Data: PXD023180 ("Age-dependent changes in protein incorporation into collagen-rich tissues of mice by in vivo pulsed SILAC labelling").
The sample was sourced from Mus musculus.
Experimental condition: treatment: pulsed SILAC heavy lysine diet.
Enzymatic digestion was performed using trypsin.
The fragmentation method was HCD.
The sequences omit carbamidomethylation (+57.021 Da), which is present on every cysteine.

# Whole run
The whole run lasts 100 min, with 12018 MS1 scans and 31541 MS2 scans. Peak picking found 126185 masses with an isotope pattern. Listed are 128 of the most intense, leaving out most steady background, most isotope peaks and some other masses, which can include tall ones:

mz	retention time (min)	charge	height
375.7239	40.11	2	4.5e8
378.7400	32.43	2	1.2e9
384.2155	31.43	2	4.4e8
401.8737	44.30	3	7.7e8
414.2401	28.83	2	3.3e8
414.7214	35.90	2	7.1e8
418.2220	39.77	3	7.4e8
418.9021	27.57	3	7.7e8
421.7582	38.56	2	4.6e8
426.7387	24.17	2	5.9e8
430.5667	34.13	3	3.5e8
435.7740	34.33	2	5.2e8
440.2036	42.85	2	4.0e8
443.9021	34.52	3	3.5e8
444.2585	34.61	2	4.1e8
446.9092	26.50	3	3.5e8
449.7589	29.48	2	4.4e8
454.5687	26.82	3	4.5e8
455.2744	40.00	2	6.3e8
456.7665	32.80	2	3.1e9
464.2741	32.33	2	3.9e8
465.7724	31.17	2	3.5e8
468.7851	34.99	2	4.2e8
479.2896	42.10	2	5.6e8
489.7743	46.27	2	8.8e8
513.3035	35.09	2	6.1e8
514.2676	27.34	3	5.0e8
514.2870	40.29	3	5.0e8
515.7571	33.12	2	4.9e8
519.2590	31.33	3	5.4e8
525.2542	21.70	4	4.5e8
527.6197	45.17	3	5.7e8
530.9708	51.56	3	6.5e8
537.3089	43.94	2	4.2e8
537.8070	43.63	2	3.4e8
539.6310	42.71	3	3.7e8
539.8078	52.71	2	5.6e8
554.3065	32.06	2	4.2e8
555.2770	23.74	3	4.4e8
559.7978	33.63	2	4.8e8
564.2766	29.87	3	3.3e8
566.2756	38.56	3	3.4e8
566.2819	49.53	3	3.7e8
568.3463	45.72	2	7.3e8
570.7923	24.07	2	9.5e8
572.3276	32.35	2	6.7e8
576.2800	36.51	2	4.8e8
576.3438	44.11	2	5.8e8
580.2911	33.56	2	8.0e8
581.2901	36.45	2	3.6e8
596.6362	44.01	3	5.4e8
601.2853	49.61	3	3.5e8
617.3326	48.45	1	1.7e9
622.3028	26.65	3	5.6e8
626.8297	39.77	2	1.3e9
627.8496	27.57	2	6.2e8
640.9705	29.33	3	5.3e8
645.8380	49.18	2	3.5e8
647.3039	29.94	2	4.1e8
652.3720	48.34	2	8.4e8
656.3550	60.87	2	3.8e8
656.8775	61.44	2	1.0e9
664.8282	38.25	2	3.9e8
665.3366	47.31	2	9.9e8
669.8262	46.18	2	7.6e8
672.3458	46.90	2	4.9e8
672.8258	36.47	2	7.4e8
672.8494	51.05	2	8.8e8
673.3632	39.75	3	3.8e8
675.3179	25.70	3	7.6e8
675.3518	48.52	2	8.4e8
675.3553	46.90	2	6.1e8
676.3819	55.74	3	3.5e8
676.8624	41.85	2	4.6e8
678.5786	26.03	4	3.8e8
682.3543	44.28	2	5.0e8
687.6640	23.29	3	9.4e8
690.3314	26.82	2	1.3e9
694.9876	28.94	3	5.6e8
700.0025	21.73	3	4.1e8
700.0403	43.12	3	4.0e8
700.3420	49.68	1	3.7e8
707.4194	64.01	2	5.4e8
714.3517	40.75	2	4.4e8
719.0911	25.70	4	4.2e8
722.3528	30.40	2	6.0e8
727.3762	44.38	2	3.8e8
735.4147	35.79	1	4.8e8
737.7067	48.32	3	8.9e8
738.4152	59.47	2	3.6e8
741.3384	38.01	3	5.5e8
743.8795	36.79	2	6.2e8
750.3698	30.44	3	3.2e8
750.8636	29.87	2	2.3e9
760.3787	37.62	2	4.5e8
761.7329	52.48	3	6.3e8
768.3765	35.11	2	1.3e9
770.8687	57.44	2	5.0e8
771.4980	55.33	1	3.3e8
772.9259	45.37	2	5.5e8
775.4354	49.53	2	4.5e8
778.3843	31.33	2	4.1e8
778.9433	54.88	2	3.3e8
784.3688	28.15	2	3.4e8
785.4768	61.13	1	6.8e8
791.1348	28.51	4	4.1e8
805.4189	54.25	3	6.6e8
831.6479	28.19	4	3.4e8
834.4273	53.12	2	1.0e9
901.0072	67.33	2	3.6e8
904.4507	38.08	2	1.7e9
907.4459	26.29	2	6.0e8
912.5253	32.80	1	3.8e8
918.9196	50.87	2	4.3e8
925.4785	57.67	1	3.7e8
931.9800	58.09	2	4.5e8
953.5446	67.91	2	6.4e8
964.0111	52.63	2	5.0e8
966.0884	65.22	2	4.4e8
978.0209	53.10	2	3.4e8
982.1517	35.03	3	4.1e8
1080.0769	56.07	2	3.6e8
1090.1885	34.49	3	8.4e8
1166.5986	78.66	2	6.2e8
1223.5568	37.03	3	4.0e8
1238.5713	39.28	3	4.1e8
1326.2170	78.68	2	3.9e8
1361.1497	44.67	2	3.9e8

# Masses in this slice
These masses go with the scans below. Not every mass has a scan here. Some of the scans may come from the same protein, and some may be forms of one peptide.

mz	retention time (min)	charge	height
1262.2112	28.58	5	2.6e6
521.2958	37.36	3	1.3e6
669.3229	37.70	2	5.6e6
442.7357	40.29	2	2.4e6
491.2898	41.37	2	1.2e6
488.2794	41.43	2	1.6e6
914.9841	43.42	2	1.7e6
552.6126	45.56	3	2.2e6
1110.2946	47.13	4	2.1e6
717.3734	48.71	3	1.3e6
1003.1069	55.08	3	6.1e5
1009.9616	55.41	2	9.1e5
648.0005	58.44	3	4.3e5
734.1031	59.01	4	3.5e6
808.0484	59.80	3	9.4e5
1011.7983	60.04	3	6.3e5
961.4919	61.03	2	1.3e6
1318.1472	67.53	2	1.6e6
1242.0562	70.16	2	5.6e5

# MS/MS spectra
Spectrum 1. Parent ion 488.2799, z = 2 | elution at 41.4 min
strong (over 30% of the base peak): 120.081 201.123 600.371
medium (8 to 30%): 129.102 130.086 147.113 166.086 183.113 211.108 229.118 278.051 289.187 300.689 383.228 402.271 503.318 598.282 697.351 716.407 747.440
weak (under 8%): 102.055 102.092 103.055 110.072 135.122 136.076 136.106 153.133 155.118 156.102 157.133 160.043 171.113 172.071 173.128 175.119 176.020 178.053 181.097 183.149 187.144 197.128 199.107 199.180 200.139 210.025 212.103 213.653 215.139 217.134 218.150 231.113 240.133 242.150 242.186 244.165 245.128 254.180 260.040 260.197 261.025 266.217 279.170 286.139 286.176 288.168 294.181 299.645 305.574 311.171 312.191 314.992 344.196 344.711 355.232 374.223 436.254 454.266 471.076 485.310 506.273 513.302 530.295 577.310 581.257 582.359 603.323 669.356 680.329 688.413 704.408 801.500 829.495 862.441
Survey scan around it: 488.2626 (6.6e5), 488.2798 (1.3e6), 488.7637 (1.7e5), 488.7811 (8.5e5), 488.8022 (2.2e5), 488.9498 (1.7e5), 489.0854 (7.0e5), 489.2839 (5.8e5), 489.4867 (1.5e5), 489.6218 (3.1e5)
Best match: EVFPTLAAK
Confidence in the match: 99%
Also possible: nothing close
Protein: Programmed cell death 6-interacting protein (Pdcd6ip, Q9WU78)
Fragment assignments: {"a(1)": 102.06, "imm F": 120.08, "y(1)-H2O": 129.10, "y(1)-NH3": 130.09, "y(1)": 147.11, "internal-PT-CO": 171.11, "internal-PT-H2O": 181.10, "internal-TL-CO": 187.14, "internal-TL-H2O": 197.13, "internal-PT": 199.11, "y(2)-H2O": 200.14, "a(2)": 201.12, "b(2)-H2O": 211.11, "internal-TL": 215.14, "internal-FP-CO": 217.13, "y(2)": 218.15, "b(2)": 229.12, "internal-FP": 245.13, "internal-TLA": 286.18, "y(3)": 289.19, "internal-PTL-H2O": 294.18, "y(6)(2+)": 300.69, "internal-PTL": 312.19, "internal-VFP": 344.20, "y(7)(2+)": 374.22, "internal-PTLA": 383.23, "y(4)": 402.27, "internal-PTLAA": 454.27, "y(5)-H2O": 485.31, "y(5)": 503.32, "y(6)-H2O": 582.36, "y(6)": 600.37, "b(6)-H2O": 669.36, "y(7)": 747.44}

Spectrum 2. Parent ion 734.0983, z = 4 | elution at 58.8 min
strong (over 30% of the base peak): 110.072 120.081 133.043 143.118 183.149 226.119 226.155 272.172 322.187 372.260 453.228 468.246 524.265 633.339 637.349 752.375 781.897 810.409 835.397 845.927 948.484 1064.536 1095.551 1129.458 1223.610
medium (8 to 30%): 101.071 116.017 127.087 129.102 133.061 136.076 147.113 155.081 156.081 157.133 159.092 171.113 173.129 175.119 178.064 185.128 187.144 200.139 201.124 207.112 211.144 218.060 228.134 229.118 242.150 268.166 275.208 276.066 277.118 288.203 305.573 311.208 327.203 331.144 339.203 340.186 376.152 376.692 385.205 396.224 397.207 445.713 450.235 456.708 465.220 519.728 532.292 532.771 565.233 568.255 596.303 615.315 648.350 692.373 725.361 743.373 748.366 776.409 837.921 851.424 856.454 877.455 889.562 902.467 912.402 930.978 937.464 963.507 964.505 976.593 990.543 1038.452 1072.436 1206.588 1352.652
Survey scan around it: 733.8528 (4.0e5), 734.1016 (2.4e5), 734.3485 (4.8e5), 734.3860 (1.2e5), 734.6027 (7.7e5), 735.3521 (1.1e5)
Best match: AIHMALDCCGIAGPLEQFISDTCPKK as its M+1 isotope
Confidence in the match: 90%
Also possible: nothing close
Protein: CD9 antigen (Cd9, P40240)
Fragment assignments: {"imm Q": 101.07, "imm H": 110.07, "imm F": 120.08, "internal-GP-CO": 127.09, "y(1)-H2O": 129.10, "imm C(cam)": 133.04, "internal-GI-CO": 143.12, "y(1)": 147.11, "internal-GP": 155.08, "a(2)": 157.13, "internal-GI": 171.11, "internal-IS-CO": 173.13, "internal-PL-CO": 183.15, "b(2)": 185.13, "internal-IS": 201.12, "internal-PL": 211.14, "internal-CG": 218.06, "internal-AGP": 226.12, "internal-PK": 226.16, "internal-LD": 229.12, "internal-GIA": 242.15, "internal-GPL": 268.17, "y(2)": 275.21, "internal-DC": 276.07, "b(3)": 322.19, "internal-CGI": 331.14, "internal-IAGP": 339.20, "internal-PLE": 340.19, "y(3)": 372.26, "b(7)(2+)": 376.69, "internal-GPLE": 397.21, "b(4)": 453.23, "b(8)(2+)": 456.71, "internal-PLEQ": 468.25, "b(5)": 524.27, "y(4)": 532.29, "b(10)(2+)": 565.23, "internal-PLEQF": 615.32, "y(5)": 633.34, "b(6)": 637.35, "y(6)": 748.37, "b(7)": 752.38, "y(13)(2+)": 781.90, "y(14)(2+)": 810.41, "y(7)": 835.40, "y(15)(2+)": 845.93, "y(16)(2+)": 902.47, "b(8)": 912.40, "y(17)(2+)": 930.98, "y(8)": 948.48, "b(9)": 1072.44, "y(9)": 1095.55, "b(10)": 1129.46, "y(10)-NH3": 1206.59, "y(10)": 1223.61, "y(11)": 1352.65}

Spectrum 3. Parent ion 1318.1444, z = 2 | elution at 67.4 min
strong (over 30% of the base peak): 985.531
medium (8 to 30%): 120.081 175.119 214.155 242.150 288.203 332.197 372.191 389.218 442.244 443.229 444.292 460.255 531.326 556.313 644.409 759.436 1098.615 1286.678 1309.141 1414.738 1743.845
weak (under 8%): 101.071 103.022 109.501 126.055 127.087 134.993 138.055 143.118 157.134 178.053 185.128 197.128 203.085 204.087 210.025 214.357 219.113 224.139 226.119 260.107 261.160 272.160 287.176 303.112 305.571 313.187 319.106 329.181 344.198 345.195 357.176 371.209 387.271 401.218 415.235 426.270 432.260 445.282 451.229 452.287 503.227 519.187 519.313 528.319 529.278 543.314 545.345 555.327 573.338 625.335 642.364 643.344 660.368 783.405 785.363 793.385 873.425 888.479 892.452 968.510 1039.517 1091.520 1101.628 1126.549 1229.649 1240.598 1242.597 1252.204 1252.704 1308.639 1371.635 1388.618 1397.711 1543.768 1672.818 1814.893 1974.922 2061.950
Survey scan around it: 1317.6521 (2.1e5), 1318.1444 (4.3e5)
Best match: QLFALSCAAEEQGMLPEDLSGVIR as its M+1 isotope
Confidence in the match: 90%
Also possible: nothing close
Protein: Guanine nucleotide-binding protein G(i) subunit alpha-2 (Gnai2, P08752)
Fragment assignments: {"a(1)": 101.07, "imm F": 120.08, "internal-AL-CO": 157.13, "y(1)": 175.12, "internal-AL": 185.13, "a(2)": 214.16, "internal-FA": 219.11, "b(2)-H2O": 224.14, "b(2)": 242.15, "internal-LF": 261.16, "internal-ALS": 272.16, "y(2)": 288.20, "internal-CAA": 303.11, "internal-SCA": 319.11, "internal-LFA": 332.20, "b(3)-H2O": 371.21, "b(3)-NH3": 372.19, "y(3)": 387.27, "b(3)": 389.22, "a(4)": 432.26, "b(4)-H2O": 442.24, "b(4)-NH3": 443.23, "y(4)": 444.29, "internal-LFAL": 445.28, "b(4)": 460.26, "y(5)": 531.33, "a(5)": 545.35, "b(5)-H2O": 555.33, "b(5)-NH3": 556.31, "b(5)": 573.34, "b(6)-H2O": 642.36, "b(6)-NH3": 643.34, "y(6)": 644.41, "b(6)": 660.37, "y(7)": 759.44, "b(8)-H2O": 873.43, "y(8)": 888.48, "y(9)-NH3": 968.51, "y(9)": 985.53, "b(10)": 1091.52, "y(10)": 1098.62, "y(11)": 1229.65, "y(12)": 1286.68, "prec-H2O(2+)": 1308.64, "prec-NH3(2+)": 1309.14, "b(13)-NH3": 1388.62, "y(13)-NH3": 1397.71, "y(13)": 1414.74, "y(14)": 1543.77, "y(15)": 1672.82, "y(16)": 1743.85, "y(17)": 1814.89, "y(18)": 1974.92, "y(19)": 2061.95}

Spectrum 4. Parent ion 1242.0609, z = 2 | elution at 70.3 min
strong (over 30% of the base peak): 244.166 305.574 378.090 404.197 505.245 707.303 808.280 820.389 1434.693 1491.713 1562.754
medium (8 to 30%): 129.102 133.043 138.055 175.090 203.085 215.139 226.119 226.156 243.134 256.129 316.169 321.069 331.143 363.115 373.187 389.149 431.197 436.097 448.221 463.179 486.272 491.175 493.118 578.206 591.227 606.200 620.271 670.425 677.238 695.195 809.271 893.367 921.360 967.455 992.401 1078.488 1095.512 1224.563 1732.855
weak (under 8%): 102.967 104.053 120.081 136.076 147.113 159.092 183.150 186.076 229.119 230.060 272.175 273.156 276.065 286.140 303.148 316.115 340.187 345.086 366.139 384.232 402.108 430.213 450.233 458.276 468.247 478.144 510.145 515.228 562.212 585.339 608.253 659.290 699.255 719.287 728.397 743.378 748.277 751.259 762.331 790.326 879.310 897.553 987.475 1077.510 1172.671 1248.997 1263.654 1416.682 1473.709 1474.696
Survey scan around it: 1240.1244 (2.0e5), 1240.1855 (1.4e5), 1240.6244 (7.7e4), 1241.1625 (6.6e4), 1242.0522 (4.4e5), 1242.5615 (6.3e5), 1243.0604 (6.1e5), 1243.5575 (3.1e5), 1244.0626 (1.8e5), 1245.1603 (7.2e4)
Best match: MALDCCGIAGPLEQFISDTCPK
Confidence in the match: 99%
Also possible: nothing close
Protein: CD9 antigen (Cd9, P40240)
Fragment assignments: {"imm M": 104.05, "imm F": 120.08, "y(1)-H2O": 129.10, "imm C(cam)": 133.04, "y(1)": 147.11, "a(2)": 175.09, "b(2)": 203.09, "internal-LE-CO": 215.14, "internal-AGP": 226.12, "y(2)-H2O": 226.16, "internal-LD": 229.12, "internal-LE": 243.13, "y(2)": 244.17, "internal-DC": 276.07, "b(3)": 316.17, "internal-CC": 321.07, "internal-CGI": 331.14, "internal-PLE": 340.19, "internal-CCG": 378.09, "internal-LDC": 389.15, "y(3)": 404.20, "b(4)": 431.20, "internal-DCC": 436.10, "internal-PLEQ": 468.25, "internal-CCGI": 491.18, "internal-DCCG": 493.12, "y(4)": 505.25, "b(5)": 591.23, "y(5)": 620.27, "y(6)": 707.30, "internal-PLEQFI": 728.40, "b(6)": 751.26, "b(7)": 808.28, "b(7) isotope": 809.27, "y(7)": 820.39, "a(8)": 893.37, "b(8)": 921.36, "y(8)": 967.46, "b(9)": 992.40, "y(9)-H2O": 1077.51, "y(9)-NH3": 1078.49, "y(9)": 1095.51, "y(10)": 1224.56, "y(12)-H2O": 1416.68, "y(12)": 1434.69, "y(13)-H2O": 1473.71, "y(13)-NH3": 1474.70, "y(13)": 1491.71, "y(14)": 1562.75, "y(16)": 1732.86}

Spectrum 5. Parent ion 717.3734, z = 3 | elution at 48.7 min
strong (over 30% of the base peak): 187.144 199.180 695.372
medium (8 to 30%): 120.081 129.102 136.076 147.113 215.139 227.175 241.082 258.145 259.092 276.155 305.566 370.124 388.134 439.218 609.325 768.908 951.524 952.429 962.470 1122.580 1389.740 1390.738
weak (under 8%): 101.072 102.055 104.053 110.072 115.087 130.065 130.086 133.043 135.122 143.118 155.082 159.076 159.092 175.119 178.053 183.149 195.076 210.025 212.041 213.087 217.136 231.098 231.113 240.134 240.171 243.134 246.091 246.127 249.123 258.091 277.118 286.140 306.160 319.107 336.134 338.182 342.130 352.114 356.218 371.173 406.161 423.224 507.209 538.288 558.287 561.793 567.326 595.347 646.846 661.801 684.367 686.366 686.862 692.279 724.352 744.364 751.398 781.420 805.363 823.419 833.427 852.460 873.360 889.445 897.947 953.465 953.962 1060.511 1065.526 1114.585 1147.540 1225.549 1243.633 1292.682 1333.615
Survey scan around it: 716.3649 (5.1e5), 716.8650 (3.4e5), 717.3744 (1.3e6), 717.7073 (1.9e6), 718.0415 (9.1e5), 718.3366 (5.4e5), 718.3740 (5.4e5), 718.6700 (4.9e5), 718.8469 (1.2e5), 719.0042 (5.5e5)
Best match: LIEEEFPGIGNKVDAVYEK
Confidence in the match: 99%
Also possible: nothing close
Protein: Collagenase 3 (Mmp13, P33435)
Fragment assignments: {"imm E": 102.06, "imm F": 120.08, "y(1)-H2O": 129.10, "y(1)-NH3": 130.09, "imm Y": 136.08, "y(1)": 147.11, "internal-PG": 155.08, "a(2)": 199.18, "internal-IE-CO": 215.14, "b(2)": 227.18, "internal-EE-CO": 231.10, "internal-EE-H2O": 241.08, "internal-IE": 243.13, "internal-EF-CO": 249.12, "y(2)-H2O": 258.15, "internal-EE": 259.09, "y(2)": 276.16, "internal-EF": 277.12, "internal-VDA": 286.14, "b(3)": 356.22, "internal-EEE-H2O": 370.12, "internal-EEE": 388.13, "internal-EEF": 406.16, "y(3)": 439.22, "y(4)": 538.29, "y(10)(2+)": 561.79, "internal-PGIGNK": 567.33, "y(5)": 609.33, "y(12)(2+)": 646.85, "y(13)-H2O(2+)": 686.37, "y(13)-NH3(2+)": 686.86, "y(13)(2+)": 695.37, "y(6)": 724.35, "y(14)(2+)": 768.91, "y(7)": 823.42, "y(15)(2+)": 833.43, "y(16)(2+)": 897.95, "y(17)-H2O(2+)": 953.47, "y(17)-NH3(2+)": 953.96, "y(17)(2+)": 962.47, "y(10)": 1122.58, "y(12)": 1292.68, "y(13)": 1389.74, "y(13) isotope": 1390.74}

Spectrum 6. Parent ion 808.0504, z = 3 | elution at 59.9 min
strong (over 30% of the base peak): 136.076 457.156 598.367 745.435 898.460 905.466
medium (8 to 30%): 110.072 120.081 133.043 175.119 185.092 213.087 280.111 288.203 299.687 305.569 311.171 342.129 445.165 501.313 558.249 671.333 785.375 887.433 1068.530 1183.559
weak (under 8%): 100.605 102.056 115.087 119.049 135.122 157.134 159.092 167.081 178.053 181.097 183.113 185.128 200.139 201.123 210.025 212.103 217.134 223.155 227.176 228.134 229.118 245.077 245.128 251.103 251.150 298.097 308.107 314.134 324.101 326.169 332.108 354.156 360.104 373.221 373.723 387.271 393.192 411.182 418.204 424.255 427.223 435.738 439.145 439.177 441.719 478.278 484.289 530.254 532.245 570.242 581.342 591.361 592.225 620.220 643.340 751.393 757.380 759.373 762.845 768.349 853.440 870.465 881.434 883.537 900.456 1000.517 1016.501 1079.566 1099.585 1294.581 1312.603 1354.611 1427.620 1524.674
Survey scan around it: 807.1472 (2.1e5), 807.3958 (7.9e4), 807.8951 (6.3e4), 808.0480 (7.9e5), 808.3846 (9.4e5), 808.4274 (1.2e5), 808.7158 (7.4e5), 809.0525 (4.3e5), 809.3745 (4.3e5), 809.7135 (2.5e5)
Best match: FCHLLNLPDEDYCFPNVLR
Confidence in the match: 99%
Also possible: nothing close
Protein: HHIP-like protein 2 (Hhipl2, Q9D2G9)
Fragment assignments: {"imm E": 102.06, "imm H": 110.07, "imm F": 120.08, "imm C(cam)": 133.04, "imm Y": 136.08, "y(1)": 175.12, "internal-PD-CO": 185.09, "internal-LN-CO": 200.14, "internal-PN": 212.10, "internal-PD": 213.09, "internal-FP-CO": 217.13, "internal-HL-CO": 223.16, "internal-LL": 227.18, "internal-LN": 228.13, "internal-DE": 245.08, "internal-FP": 245.13, "internal-HL": 251.15, "a(2)": 280.11, "y(2)": 288.20, "internal-CH": 298.10, "y(5)(2+)": 299.69, "b(2)": 308.11, "internal-PNV": 311.17, "internal-YC": 324.10, "internal-LPD": 326.17, "internal-PDE": 342.13, "internal-DED": 360.10, "y(6)(2+)": 373.22, "y(3)": 387.27, "b(6)(2+)": 393.19, "internal-CHL": 411.18, "internal-PNVL": 424.26, "b(3)": 445.17, "internal-PDED": 457.16, "internal-HLLN": 478.28, "y(4)-NH3": 484.29, "y(4)": 501.31, "a(4)": 530.25, "b(4)": 558.25, "y(5)-NH3": 581.34, "y(5)": 598.37, "internal-PDEDY": 620.22, "a(5)": 643.34, "b(5)": 671.33, "y(6)": 745.44, "a(6)": 757.38, "y(12)(2+)": 762.85, "b(6)-NH3": 768.35, "b(6)": 785.38, "a(7)": 870.47, "b(7)-NH3": 881.43, "b(7)": 898.46, "y(7)": 905.47, "y(8)": 1068.53, "y(9)": 1183.56, "y(10)-H2O": 1294.58, "y(10)": 1312.60, "b(11)": 1354.61, "y(11)": 1427.62, "y(12)": 1524.67}

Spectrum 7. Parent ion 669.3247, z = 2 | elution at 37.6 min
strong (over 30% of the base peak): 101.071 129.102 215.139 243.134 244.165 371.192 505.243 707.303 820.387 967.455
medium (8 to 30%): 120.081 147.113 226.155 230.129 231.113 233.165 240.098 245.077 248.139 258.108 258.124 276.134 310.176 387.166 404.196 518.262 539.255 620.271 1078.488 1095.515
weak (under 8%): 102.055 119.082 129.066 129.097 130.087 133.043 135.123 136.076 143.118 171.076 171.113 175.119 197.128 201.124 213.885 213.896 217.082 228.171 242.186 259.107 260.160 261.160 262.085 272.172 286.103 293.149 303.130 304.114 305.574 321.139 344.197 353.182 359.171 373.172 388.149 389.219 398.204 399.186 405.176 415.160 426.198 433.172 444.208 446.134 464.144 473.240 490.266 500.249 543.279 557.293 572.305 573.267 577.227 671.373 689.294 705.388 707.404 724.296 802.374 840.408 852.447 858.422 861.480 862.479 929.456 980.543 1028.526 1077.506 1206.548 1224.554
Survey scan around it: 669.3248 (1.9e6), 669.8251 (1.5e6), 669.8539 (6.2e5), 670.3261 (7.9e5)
Compared with scan 4, the neutral mass is about 1145.47 Da lighter. Shared peaks include scan 4's y(3), y(4), y(5), y(6), y(7), y(8), y(9) and y(10).
Best match: LEQFISDTCPK
Confidence in the match: 99%
Also possible: nothing close
Protein: CD9 antigen (Cd9, P40240)
Fragment assignments: {"imm Q": 101.07, "imm E": 102.06, "imm F": 120.08, "y(1)-H2O": 129.10, "y(1)-NH3": 130.09, "imm C(cam)": 133.04, "y(1)": 147.11, "internal-IS": 201.12, "a(2)": 215.14, "internal-DT": 217.08, "y(2)-H2O": 226.16, "internal-FI-CO": 233.17, "internal-EQ-H2O": 240.10, "b(2)": 243.13, "y(2)": 244.17, "internal-QF-CO": 248.14, "internal-EQ": 258.11, "internal-EQ isotope": 259.11, "internal-FI": 261.16, "internal-TC": 262.09, "internal-QF": 276.13, "internal-SDT-H2O": 286.10, "internal-SDT": 304.11, "b(3)-H2O": 353.18, "b(3)": 371.19, "y(3)-NH3": 387.17, "internal-QFI": 389.22, "y(3)": 404.20, "internal-EQF": 405.18, "internal-SDTC": 464.14, "a(4)": 490.27, "b(4)-H2O": 500.25, "y(4)": 505.24, "b(4)": 518.26, "y(9)-H2O(2+)": 539.26, "y(5)": 620.27, "y(6)-H2O": 689.29, "y(6)": 707.30, "y(7)-H2O": 802.37, "y(7)": 820.39, "y(8)": 967.46, "y(9)-H2O": 1077.51, "y(9)-NH3": 1078.49, "y(9)": 1095.52, "y(10)-H2O": 1206.55, "y(10)": 1224.55}

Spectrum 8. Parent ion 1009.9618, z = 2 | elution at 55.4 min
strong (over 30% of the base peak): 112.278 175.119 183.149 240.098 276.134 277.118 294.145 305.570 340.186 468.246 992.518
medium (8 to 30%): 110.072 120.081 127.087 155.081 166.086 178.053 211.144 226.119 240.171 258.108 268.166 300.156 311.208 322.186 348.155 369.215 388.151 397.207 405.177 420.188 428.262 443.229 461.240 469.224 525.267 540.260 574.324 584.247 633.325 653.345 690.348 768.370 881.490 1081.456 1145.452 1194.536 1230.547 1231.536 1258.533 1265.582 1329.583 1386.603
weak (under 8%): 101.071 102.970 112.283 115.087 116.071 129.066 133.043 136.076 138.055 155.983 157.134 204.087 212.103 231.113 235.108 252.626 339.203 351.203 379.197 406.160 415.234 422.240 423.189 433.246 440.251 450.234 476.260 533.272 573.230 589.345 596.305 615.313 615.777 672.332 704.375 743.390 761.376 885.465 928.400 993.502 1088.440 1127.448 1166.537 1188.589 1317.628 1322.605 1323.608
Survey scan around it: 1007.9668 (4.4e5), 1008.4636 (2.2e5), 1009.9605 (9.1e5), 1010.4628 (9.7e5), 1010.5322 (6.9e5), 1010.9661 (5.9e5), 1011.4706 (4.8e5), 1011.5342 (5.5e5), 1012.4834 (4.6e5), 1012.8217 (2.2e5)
Best match: AIHM(ox)ALDCCGIAGPLEQF
Confidence in the match: 99%
Also possible: nothing close
Protein: CD9 antigen (Cd9, P40240)
Fragment assignments: {"imm Q": 101.07, "imm H": 110.07, "imm F": 120.08, "imm C(cam)": 133.04, "a(2)": 157.13, "y(1)": 166.09, "internal-AGP": 226.12, "internal-GPL": 268.17, "y(2)-H2O": 276.13, "y(2)-NH3": 277.12, "y(2)": 294.15, "internal-ALD": 300.16, "b(3)": 322.19, "internal-IAGP": 339.20, "internal-PLE": 340.19, "internal-GPLE": 397.21, "y(3)-H2O": 405.18, "y(3)-NH3": 406.16, "y(3)": 423.19, "internal-PLEQ": 468.25, "b(4)": 469.22, "b(5)-CH4SO": 476.26, "b(5)": 540.26, "b(10)(2+)": 573.23, "b(6)-CH4SO": 589.35, "y(5)-H2O": 615.31, "y(5)": 633.33, "b(6)": 653.35, "y(6)-H2O": 672.33, "y(6)": 690.35, "b(7)-CH4SO": 704.38, "y(7)": 761.38, "b(7)": 768.37, "b(8)": 928.40, "b(10)-CH4SO": 1081.46, "b(9)": 1088.44, "b(10)-H2O": 1127.45, "b(10)": 1145.45, "b(11)-CH4SO": 1194.54, "a(11)": 1230.55, "a(11) isotope": 1231.54, "b(11)": 1258.53, "b(12)-CH4SO": 1265.58, "b(13)-CH4SO": 1322.61, "b(13)-CH4SO isotope": 1323.61, "b(12)": 1329.58, "b(13)": 1386.60}

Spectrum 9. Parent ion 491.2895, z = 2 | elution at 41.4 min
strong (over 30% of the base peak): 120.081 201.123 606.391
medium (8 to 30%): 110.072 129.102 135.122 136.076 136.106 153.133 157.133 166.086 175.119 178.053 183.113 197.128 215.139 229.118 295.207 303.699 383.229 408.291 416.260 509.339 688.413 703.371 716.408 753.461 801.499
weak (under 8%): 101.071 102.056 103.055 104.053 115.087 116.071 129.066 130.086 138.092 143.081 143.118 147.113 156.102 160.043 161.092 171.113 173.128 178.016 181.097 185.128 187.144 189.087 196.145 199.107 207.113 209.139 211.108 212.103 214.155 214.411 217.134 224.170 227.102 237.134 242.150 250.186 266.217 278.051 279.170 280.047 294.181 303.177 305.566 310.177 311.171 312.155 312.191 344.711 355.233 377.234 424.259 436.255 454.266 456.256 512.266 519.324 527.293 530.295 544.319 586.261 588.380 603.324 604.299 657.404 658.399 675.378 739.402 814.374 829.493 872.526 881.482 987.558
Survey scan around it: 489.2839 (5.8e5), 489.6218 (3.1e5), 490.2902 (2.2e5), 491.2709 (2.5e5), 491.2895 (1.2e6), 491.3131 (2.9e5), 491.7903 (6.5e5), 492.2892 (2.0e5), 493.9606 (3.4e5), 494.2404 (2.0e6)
Compared with scan 1, the neutral mass is about 6.02 Da heavier. The peaks in common include scan 1's b(2). Moved by the same mass: scan 1's y(1) to 153.13, y(2) to 224.17, y(3) to 295.21, y(4) to 408.29, y(5) to 509.34.
Best match: EVFPTLAAK(+6)
Confidence in the match: 99%
Also possible: nothing close
Protein: Programmed cell death 6-interacting protein (Pdcd6ip, Q9WU78)
Fragment assignments: {"a(1)": 102.06, "internal-AA-CO": 115.09, "imm F": 120.08, "y(1)-H2O": 135.12, "y(1)-NH3": 136.11, "internal-AA": 143.08, "y(1)": 153.13, "internal-LA-CO": 157.13, "internal-PT-CO": 171.11, "internal-PT-H2O": 181.10, "internal-LA": 185.13, "internal-TL-CO": 187.14, "internal-TL-H2O": 197.13, "internal-PT": 199.11, "a(2)": 201.12, "b(2)-H2O": 211.11, "internal-TL": 215.14, "y(2)": 224.17, "b(2)": 229.12, "internal-PTL-H2O": 294.18, "y(3)": 295.21, "y(6)(2+)": 303.70, "internal-PTL": 312.19, "y(7)(2+)": 377.23, "internal-PTLA": 383.23, "y(4)": 408.29, "internal-PTLAA": 454.27, "y(5)": 509.34, "y(6)-H2O": 588.38, "y(6)": 606.39, "y(7)": 753.46}

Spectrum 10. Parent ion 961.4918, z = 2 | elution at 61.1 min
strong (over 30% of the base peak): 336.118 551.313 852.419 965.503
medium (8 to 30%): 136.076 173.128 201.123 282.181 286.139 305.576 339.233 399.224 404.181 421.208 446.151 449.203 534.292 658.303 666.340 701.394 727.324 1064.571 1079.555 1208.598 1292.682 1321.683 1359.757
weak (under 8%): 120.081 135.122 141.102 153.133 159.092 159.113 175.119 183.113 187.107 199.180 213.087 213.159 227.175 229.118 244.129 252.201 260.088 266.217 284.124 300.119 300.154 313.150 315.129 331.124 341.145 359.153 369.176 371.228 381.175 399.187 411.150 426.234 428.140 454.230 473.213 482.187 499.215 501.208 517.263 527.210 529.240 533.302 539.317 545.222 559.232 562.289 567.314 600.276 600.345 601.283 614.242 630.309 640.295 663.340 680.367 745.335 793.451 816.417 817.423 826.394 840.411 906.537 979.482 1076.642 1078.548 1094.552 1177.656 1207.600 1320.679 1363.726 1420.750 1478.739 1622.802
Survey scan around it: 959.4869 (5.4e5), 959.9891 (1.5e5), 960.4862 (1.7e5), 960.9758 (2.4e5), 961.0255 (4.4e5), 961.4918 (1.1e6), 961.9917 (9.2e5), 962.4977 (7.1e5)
Best match: ISVGSDADLVIWDPDSVK(+6)
Confidence in the match: 99%
Also possible: nothing close
Protein: Dihydropyrimidinase-related protein 2 (Dpysl2, O08553)
Fragment assignments: {"y(1)-H2O": 135.12, "y(1)": 153.13, "imm W": 159.09, "internal-SV-CO": 159.11, "a(2)": 173.13, "b(2)-H2O": 183.11, "internal-SV": 187.11, "b(2)": 201.12, "internal-DP": 213.09, "internal-LV": 213.16, "internal-DL": 229.12, "internal-SVG": 244.13, "y(2)": 252.20, "internal-GSD": 260.09, "b(3)-H2O": 282.18, "internal-PDS": 300.12, "internal-ADL": 300.15, "internal-GSDA": 331.12, "y(3)": 339.23, "internal-VGSD": 359.15, "internal-PDSV": 399.19, "internal-ADLV": 399.22, "b(5)-H2O": 426.23, "y(5)-H2O": 533.30, "y(5)": 551.31, "b(7)": 630.31, "y(6)": 666.34, "b(8)-H2O": 727.32, "b(8)": 745.34, "b(9)-H2O": 840.41, "y(7)": 852.42, "y(8)": 965.50, "y(9)": 1064.57, "y(10)": 1177.66, "y(11)": 1292.68, "y(12)": 1363.73, "y(13)": 1478.74, "y(15)": 1622.80}

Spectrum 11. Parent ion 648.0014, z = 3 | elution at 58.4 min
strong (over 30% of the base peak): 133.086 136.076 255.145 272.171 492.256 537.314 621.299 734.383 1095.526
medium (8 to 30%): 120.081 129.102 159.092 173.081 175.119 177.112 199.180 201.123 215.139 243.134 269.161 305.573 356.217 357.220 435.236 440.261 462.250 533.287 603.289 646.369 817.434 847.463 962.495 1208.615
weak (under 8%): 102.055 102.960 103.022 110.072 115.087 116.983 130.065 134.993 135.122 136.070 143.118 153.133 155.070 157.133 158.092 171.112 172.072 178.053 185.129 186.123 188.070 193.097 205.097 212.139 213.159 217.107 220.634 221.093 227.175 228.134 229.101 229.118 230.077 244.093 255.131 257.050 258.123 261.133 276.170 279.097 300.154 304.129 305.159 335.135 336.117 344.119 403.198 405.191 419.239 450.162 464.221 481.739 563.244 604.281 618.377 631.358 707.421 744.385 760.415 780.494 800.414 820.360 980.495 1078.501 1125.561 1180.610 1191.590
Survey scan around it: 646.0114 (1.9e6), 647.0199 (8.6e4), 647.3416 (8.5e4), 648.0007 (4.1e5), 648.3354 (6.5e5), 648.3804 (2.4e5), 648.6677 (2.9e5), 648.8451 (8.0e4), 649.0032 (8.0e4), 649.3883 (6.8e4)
Best match: KFWALNGYDILEGYPR
Confidence in the match: 99%
Also possible: nothing close
Protein: Collagenase 3 (Mmp13, P33435)
Fragment assignments: {"imm E": 102.06, "imm F": 120.08, "imm Y": 136.08, "internal-AL-CO": 157.13, "y(1)-NH3": 158.09, "imm W": 159.09, "internal-NG": 172.07, "y(1)": 175.12, "internal-AL": 185.13, "internal-GY-CO": 193.10, "internal-IL-CO": 199.18, "internal-DI-CO": 201.12, "internal-LE-CO": 215.14, "internal-GY": 221.09, "internal-IL": 227.18, "internal-LN": 228.13, "internal-DI": 229.12, "internal-LE": 243.13, "y(2)-NH3": 255.15, "internal-WA": 258.12, "y(2)": 272.17, "b(2)": 276.17, "internal-YD": 279.10, "internal-LEG": 300.15, "internal-NGY": 335.14, "internal-GYD": 336.12, "internal-ILE": 356.22, "internal-FWA": 405.19, "y(3)": 435.24, "internal-NGYD": 450.16, "b(3)": 462.25, "y(4)": 492.26, "b(4)": 533.29, "y(5)-H2O": 603.29, "a(5)": 618.38, "y(5)": 621.30, "b(5)": 646.37, "y(6)": 734.38, "b(6)": 760.42, "b(7)-NH3": 800.41, "b(7)": 817.43, "y(7)": 847.46, "y(8)": 962.50, "b(8)": 980.50, "b(9)-NH3": 1078.50, "b(9)": 1095.53, "y(9)": 1125.56, "a(10)": 1180.61, "b(10)-NH3": 1191.59, "b(10)": 1208.62}

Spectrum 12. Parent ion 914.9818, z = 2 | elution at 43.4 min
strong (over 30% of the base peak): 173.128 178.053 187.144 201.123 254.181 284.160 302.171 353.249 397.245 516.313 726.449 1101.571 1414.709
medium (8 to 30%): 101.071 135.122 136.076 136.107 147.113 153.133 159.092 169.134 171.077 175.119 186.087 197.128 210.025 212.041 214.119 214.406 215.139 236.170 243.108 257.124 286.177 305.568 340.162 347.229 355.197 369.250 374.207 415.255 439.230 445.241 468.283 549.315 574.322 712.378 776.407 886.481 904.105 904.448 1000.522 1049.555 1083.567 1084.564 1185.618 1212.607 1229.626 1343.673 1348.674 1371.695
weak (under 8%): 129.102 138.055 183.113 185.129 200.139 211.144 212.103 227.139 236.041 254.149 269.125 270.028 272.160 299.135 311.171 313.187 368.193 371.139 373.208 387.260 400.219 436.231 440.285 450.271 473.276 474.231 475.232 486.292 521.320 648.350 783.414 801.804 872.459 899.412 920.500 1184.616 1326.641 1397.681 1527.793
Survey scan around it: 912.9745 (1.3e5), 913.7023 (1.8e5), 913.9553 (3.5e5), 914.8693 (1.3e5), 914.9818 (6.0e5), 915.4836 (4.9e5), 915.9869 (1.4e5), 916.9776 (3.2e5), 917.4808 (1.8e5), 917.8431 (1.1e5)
Best match: SITIANQTNCPLYVTK(+6)
Confidence in the match: 99%
Also possible: nothing close
Protein: Dihydropyrimidinase-related protein 2 (Dpysl2, O08553)
Fragment assignments: {"imm Q": 101.07, "y(1)-H2O": 135.12, "imm Y": 136.08, "y(1)-NH3": 136.11, "y(1)": 153.13, "a(2)": 173.13, "b(2)-H2O": 183.11, "internal-IA": 185.13, "internal-AN": 186.09, "internal-IT-CO": 187.14, "internal-IT-H2O": 197.13, "b(2)": 201.12, "internal-PL": 211.14, "internal-IT": 215.14, "y(2)-H2O": 236.17, "internal-NQ": 243.11, "y(2)": 254.18, "b(3)-H2O": 284.16, "internal-TIA": 286.18, "b(3)": 302.17, "y(3)": 353.25, "internal-PLY": 374.21, "a(4)": 387.26, "b(4)-H2O": 397.25, "internal-TIAN": 400.22, "b(4)": 415.26, "b(5)-H2O": 468.28, "internal-PLYV": 473.28, "b(5)": 486.29, "y(4)": 516.31, "internal-PLYVT": 574.32, "y(6)": 726.45, "y(7)": 886.48, "y(8)": 1000.52, "y(9)-H2O": 1083.57, "y(9)-H2O isotope": 1084.56, "y(9)": 1101.57, "y(10)-NH3": 1212.61, "y(10)": 1229.63, "y(11)-NH3": 1326.64, "y(11)": 1343.67, "y(12)-NH3": 1397.68, "y(12)": 1414.71, "y(13)": 1527.79}

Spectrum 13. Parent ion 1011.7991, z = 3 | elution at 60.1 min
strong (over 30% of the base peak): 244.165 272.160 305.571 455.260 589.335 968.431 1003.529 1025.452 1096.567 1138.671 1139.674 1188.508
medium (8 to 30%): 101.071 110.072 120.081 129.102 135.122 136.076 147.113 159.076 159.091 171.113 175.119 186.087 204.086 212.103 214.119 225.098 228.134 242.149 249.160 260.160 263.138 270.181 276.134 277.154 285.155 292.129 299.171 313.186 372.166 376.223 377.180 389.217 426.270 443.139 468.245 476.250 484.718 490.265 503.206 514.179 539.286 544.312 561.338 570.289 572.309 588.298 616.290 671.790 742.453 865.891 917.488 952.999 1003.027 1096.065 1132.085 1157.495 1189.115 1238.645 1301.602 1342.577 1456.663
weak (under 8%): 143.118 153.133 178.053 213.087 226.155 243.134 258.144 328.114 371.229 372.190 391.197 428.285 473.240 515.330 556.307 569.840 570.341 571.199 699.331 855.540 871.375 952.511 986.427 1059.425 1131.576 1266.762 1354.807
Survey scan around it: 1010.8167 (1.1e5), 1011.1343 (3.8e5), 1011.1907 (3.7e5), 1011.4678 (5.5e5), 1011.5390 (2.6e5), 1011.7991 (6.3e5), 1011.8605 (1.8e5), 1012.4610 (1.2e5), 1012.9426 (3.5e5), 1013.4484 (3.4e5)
Best match: SHFMLPDDDVQGIQFLYGPGDEDPNPK as its M+2 isotope
Confidence in the match: 99%
Also possible: nothing close
Protein: Collagenase 3 (Mmp13, P33435)
Fragment assignments: {"imm Q": 101.07, "imm H": 110.07, "imm F": 120.08, "y(1)-H2O": 129.10, "imm Y": 136.08, "y(1)": 147.11, "internal-GPG": 212.10, "b(2)": 225.10, "y(2)-H2O": 226.16, "y(4)(2+)": 228.13, "y(2)": 244.17, "internal-VQG": 285.16, "internal-QGI": 299.17, "internal-PDD": 328.11, "b(3)": 372.17, "internal-IQF": 389.22, "internal-PDDD": 443.14, "y(4)": 455.26, "y(9)(2+)": 484.72, "b(4)": 503.21, "internal-PGDED": 514.18, "y(5)": 570.29, "a(5)": 588.30, "b(5)": 616.29, "b(12)(2+)": 671.79, "y(6)": 699.33, "b(15)(2+)": 865.89, "y(8)": 871.38, "y(9)": 968.43, "y(10)": 1025.45, "b(10)": 1157.50, "y(11)": 1188.51, "y(12)": 1301.60, "b(12)": 1342.58}

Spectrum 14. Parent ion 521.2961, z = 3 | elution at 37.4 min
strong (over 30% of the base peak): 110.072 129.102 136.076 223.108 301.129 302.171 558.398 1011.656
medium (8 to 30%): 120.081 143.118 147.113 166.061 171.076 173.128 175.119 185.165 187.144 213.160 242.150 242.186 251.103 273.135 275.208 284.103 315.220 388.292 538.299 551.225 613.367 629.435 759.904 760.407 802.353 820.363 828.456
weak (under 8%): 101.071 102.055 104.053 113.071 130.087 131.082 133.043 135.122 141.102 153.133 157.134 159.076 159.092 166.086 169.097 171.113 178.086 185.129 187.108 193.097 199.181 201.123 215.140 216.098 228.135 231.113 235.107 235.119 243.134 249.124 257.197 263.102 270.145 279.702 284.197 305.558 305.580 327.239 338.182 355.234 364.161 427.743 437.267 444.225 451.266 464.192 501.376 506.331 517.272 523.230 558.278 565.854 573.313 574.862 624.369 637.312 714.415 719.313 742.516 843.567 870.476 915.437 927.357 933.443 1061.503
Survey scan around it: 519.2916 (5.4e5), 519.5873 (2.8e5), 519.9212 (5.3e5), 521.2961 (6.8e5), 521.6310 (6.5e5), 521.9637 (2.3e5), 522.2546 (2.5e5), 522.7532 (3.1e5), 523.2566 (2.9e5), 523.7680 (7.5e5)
Best match: SYYHPATLAGILKK
Confidence in the match: 99%
Also possible: nothing close
Protein: Collagenase 3 (Mmp13, P33435)
Fragment assignments: {"imm H": 110.07, "y(1)-H2O": 129.10, "y(1)-NH3": 130.09, "imm Y": 136.08, "internal-PA-CO": 141.10, "internal-GI-CO": 143.12, "y(1)": 147.11, "internal-LA-CO": 157.13, "internal-PA": 169.10, "internal-GI": 171.11, "internal-LA": 185.13, "internal-TL-CO": 187.14, "internal-TL": 215.14, "a(2)": 223.11, "internal-HP": 235.12, "internal-LAG": 242.15, "internal-LK": 242.19, "b(2)": 251.10, "y(2)-H2O": 257.20, "internal-PAT": 270.15, "internal-YH-CO": 273.14, "y(2)": 275.21, "y(5)(2+)": 279.70, "internal-GIL": 284.20, "internal-YH": 301.13, "y(6)(2+)": 315.22, "internal-LAGI": 355.23, "y(3)": 388.29, "internal-YYH": 464.19, "y(4)": 501.38, "y(10)(2+)": 506.33, "a(4)": 523.23, "b(4)": 551.23, "y(5)": 558.40, "y(11)-H2O(2+)": 565.85, "y(11)(2+)": 574.86, "y(6)": 629.44, "b(6)": 719.31, "y(7)": 742.52, "b(7)-H2O": 802.35, "b(7)": 820.36, "y(8)": 843.57, "b(8)-H2O": 915.44, "b(8)": 933.44, "y(10)": 1011.66, "b(10)": 1061.50}

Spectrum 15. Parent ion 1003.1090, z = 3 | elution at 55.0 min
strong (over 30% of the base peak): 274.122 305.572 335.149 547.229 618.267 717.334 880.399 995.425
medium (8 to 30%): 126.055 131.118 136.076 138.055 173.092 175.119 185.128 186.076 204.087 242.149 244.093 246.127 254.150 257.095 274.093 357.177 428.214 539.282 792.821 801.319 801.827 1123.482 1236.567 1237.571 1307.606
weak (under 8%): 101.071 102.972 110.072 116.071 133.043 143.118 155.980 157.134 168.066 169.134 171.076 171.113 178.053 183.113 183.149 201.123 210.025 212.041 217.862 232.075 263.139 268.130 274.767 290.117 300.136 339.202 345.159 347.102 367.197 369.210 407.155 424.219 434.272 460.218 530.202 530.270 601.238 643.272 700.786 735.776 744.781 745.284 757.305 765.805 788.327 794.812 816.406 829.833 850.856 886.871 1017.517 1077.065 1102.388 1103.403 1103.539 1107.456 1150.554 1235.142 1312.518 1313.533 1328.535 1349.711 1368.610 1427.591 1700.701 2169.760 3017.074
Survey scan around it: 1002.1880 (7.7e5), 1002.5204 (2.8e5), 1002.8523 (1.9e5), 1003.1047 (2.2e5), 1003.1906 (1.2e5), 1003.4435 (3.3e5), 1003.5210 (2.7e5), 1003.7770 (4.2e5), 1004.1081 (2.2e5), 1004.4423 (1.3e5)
Best match: LCADEECSHPISMAVALQDYVAPDCR
Confidence in the match: 99%
Also possible: nothing close
Protein: Melanoma-derived growth regulatory protein (Mia, Q61865)
Fragment assignments: {"imm Q": 101.07, "imm H": 110.07, "imm C(cam)": 133.04, "imm Y": 136.08, "internal-AV-CO": 143.12, "internal-AL-CO": 157.13, "internal-AV": 171.11, "y(1)": 175.12, "internal-IS-H2O": 183.11, "internal-AL": 185.13, "internal-IS": 201.12, "internal-CA": 232.08, "internal-LQ": 242.15, "internal-QD": 244.09, "a(2)": 246.13, "internal-YV": 263.14, "b(2)": 274.12, "internal-SMA": 290.12, "y(2)": 335.15, "b(3)": 345.16, "internal-CAD": 347.10, "internal-LQD": 357.18, "internal-QDY": 407.16, "internal-ALQD": 428.21, "y(4)-NH3": 530.20, "y(4)": 547.23, "y(5)-NH3": 601.24, "y(5)": 618.27, "y(6)": 717.33, "b(13)(2+)": 765.81, "b(14)(2+)": 801.32, "b(14)(2+) isotope": 801.83, "b(15)(2+)": 850.86, "y(7)": 880.40, "y(8)": 995.43, "b(9)": 1102.39, "b(9) isotope": 1103.40, "y(9)": 1123.48, "y(10)": 1236.57, "y(10) isotope": 1237.57, "y(11)": 1307.61, "b(11)": 1312.52, "b(11) isotope": 1313.53, "b(15)": 1700.70}

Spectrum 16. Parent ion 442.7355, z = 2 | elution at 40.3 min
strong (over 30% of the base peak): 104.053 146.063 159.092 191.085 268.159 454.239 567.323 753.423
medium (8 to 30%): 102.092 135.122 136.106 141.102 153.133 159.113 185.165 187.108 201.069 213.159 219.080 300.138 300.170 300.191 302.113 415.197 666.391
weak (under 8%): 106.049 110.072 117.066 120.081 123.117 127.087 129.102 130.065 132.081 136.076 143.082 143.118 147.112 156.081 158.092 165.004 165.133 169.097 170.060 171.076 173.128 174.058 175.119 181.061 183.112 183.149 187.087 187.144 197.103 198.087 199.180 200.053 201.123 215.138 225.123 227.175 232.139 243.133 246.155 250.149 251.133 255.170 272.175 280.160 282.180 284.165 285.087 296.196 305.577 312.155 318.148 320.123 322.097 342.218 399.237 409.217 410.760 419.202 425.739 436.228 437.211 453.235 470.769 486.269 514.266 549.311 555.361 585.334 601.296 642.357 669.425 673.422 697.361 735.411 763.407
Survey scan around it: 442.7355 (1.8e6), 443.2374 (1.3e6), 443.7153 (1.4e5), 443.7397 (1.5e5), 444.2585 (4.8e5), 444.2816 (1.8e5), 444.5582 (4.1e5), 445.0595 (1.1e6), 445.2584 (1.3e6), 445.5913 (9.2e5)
Best match: MSVIWDK(+6)
Confidence in the match: 99%
Also possible: nothing close
Protein: Dihydropyrimidinase-related protein 2 (Dpysl2, O08553) (or a close relative)
Fragment assignments: {"imm M": 104.05, "y(1)-H2O": 135.12, "y(1)-NH3": 136.11, "y(1)": 153.13, "imm W": 159.09, "internal-SV-CO": 159.11, "internal-SV-H2O": 169.10, "internal-VI-CO": 185.17, "internal-SV": 187.11, "a(2)": 191.09, "b(2)-H2O": 201.07, "internal-VI": 213.16, "b(2)": 219.08, "y(2)-H2O": 250.15, "y(2)-NH3": 251.13, "y(2)": 268.16, "internal-IW-CO": 272.18, "internal-SVI-H2O": 282.18, "y(4)(2+)": 284.17, "b(3)-H2O": 300.14, "internal-IW": 300.17, "internal-SVI": 300.19, "internal-WD": 302.11, "b(3)": 318.15, "internal-VIW": 399.24, "internal-IWD": 415.20, "y(3)-H2O": 436.23, "y(3)-NH3": 437.21, "y(3)": 454.24, "internal-SVIW": 486.27, "internal-VIWD": 514.27, "y(4)-H2O": 549.31, "y(4)": 567.32, "y(5)": 666.39, "y(6)-H2O": 735.41, "y(6)": 753.42}

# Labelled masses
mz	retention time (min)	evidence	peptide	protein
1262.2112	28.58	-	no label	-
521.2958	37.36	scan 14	SYYHPATLAGILKK	Mmp13
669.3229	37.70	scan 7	LEQFISDTCPK	Cd9
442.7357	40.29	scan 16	MSVIWDK(+6)	Dpysl2 (or a close relative)
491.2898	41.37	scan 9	EVFPTLAAK(+6)	Pdcd6ip
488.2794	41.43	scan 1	EVFPTLAAK	Pdcd6ip
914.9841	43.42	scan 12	SITIANQTNCPLYVTK(+6)	Dpysl2
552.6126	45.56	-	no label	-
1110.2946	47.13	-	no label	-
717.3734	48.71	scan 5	LIEEEFPGIGNKVDAVYEK	Mmp13
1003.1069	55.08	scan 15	LCADEECSHPISMAVALQDYVAPDCR	Mia
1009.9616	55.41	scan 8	AIHM(ox)ALDCCGIAGPLEQF	Cd9
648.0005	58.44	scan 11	KFWALNGYDILEGYPR	Mmp13
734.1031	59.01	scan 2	AIHMALDCCGIAGPLEQFISDTCPKK as its M+1 isotope	Cd9
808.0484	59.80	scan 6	FCHLLNLPDEDYCFPNVLR	Hhipl2
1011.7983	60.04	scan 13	SHFMLPDDDVQGIQFLYGPGDEDPNPK as its M+2 isotope	Mmp13
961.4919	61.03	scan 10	ISVGSDADLVIWDPDSVK(+6)	Dpysl2
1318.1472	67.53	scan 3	QLFALSCAAEEQGMLPEDLSGVIR as its M+1 isotope	Gnai2
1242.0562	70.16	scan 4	MALDCCGIAGPLEQFISDTCPK	Cd9

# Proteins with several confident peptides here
- Scans 2, 4, 7 and 8: 4 peptides of CD9 antigen (Cd9, P40240). These scans cover residues 143-168 of its 226 residues.
- Scans 5, 11, 13 and 14: 4 peptides of Collagenase 3 (Mmp13, P33435). These scans cover residues 46-59, 251-277, 354-369 and 420-438 of its 472 residues.
- Scans 10, 12 and 16: 3 peptides of Dihydropyrimidinase-related protein 2 (Dpysl2, O08553). These scans cover residues 239-254, 362-368 and 401-418 of its 572 residues. 1 of the peptides could also come from a close relative.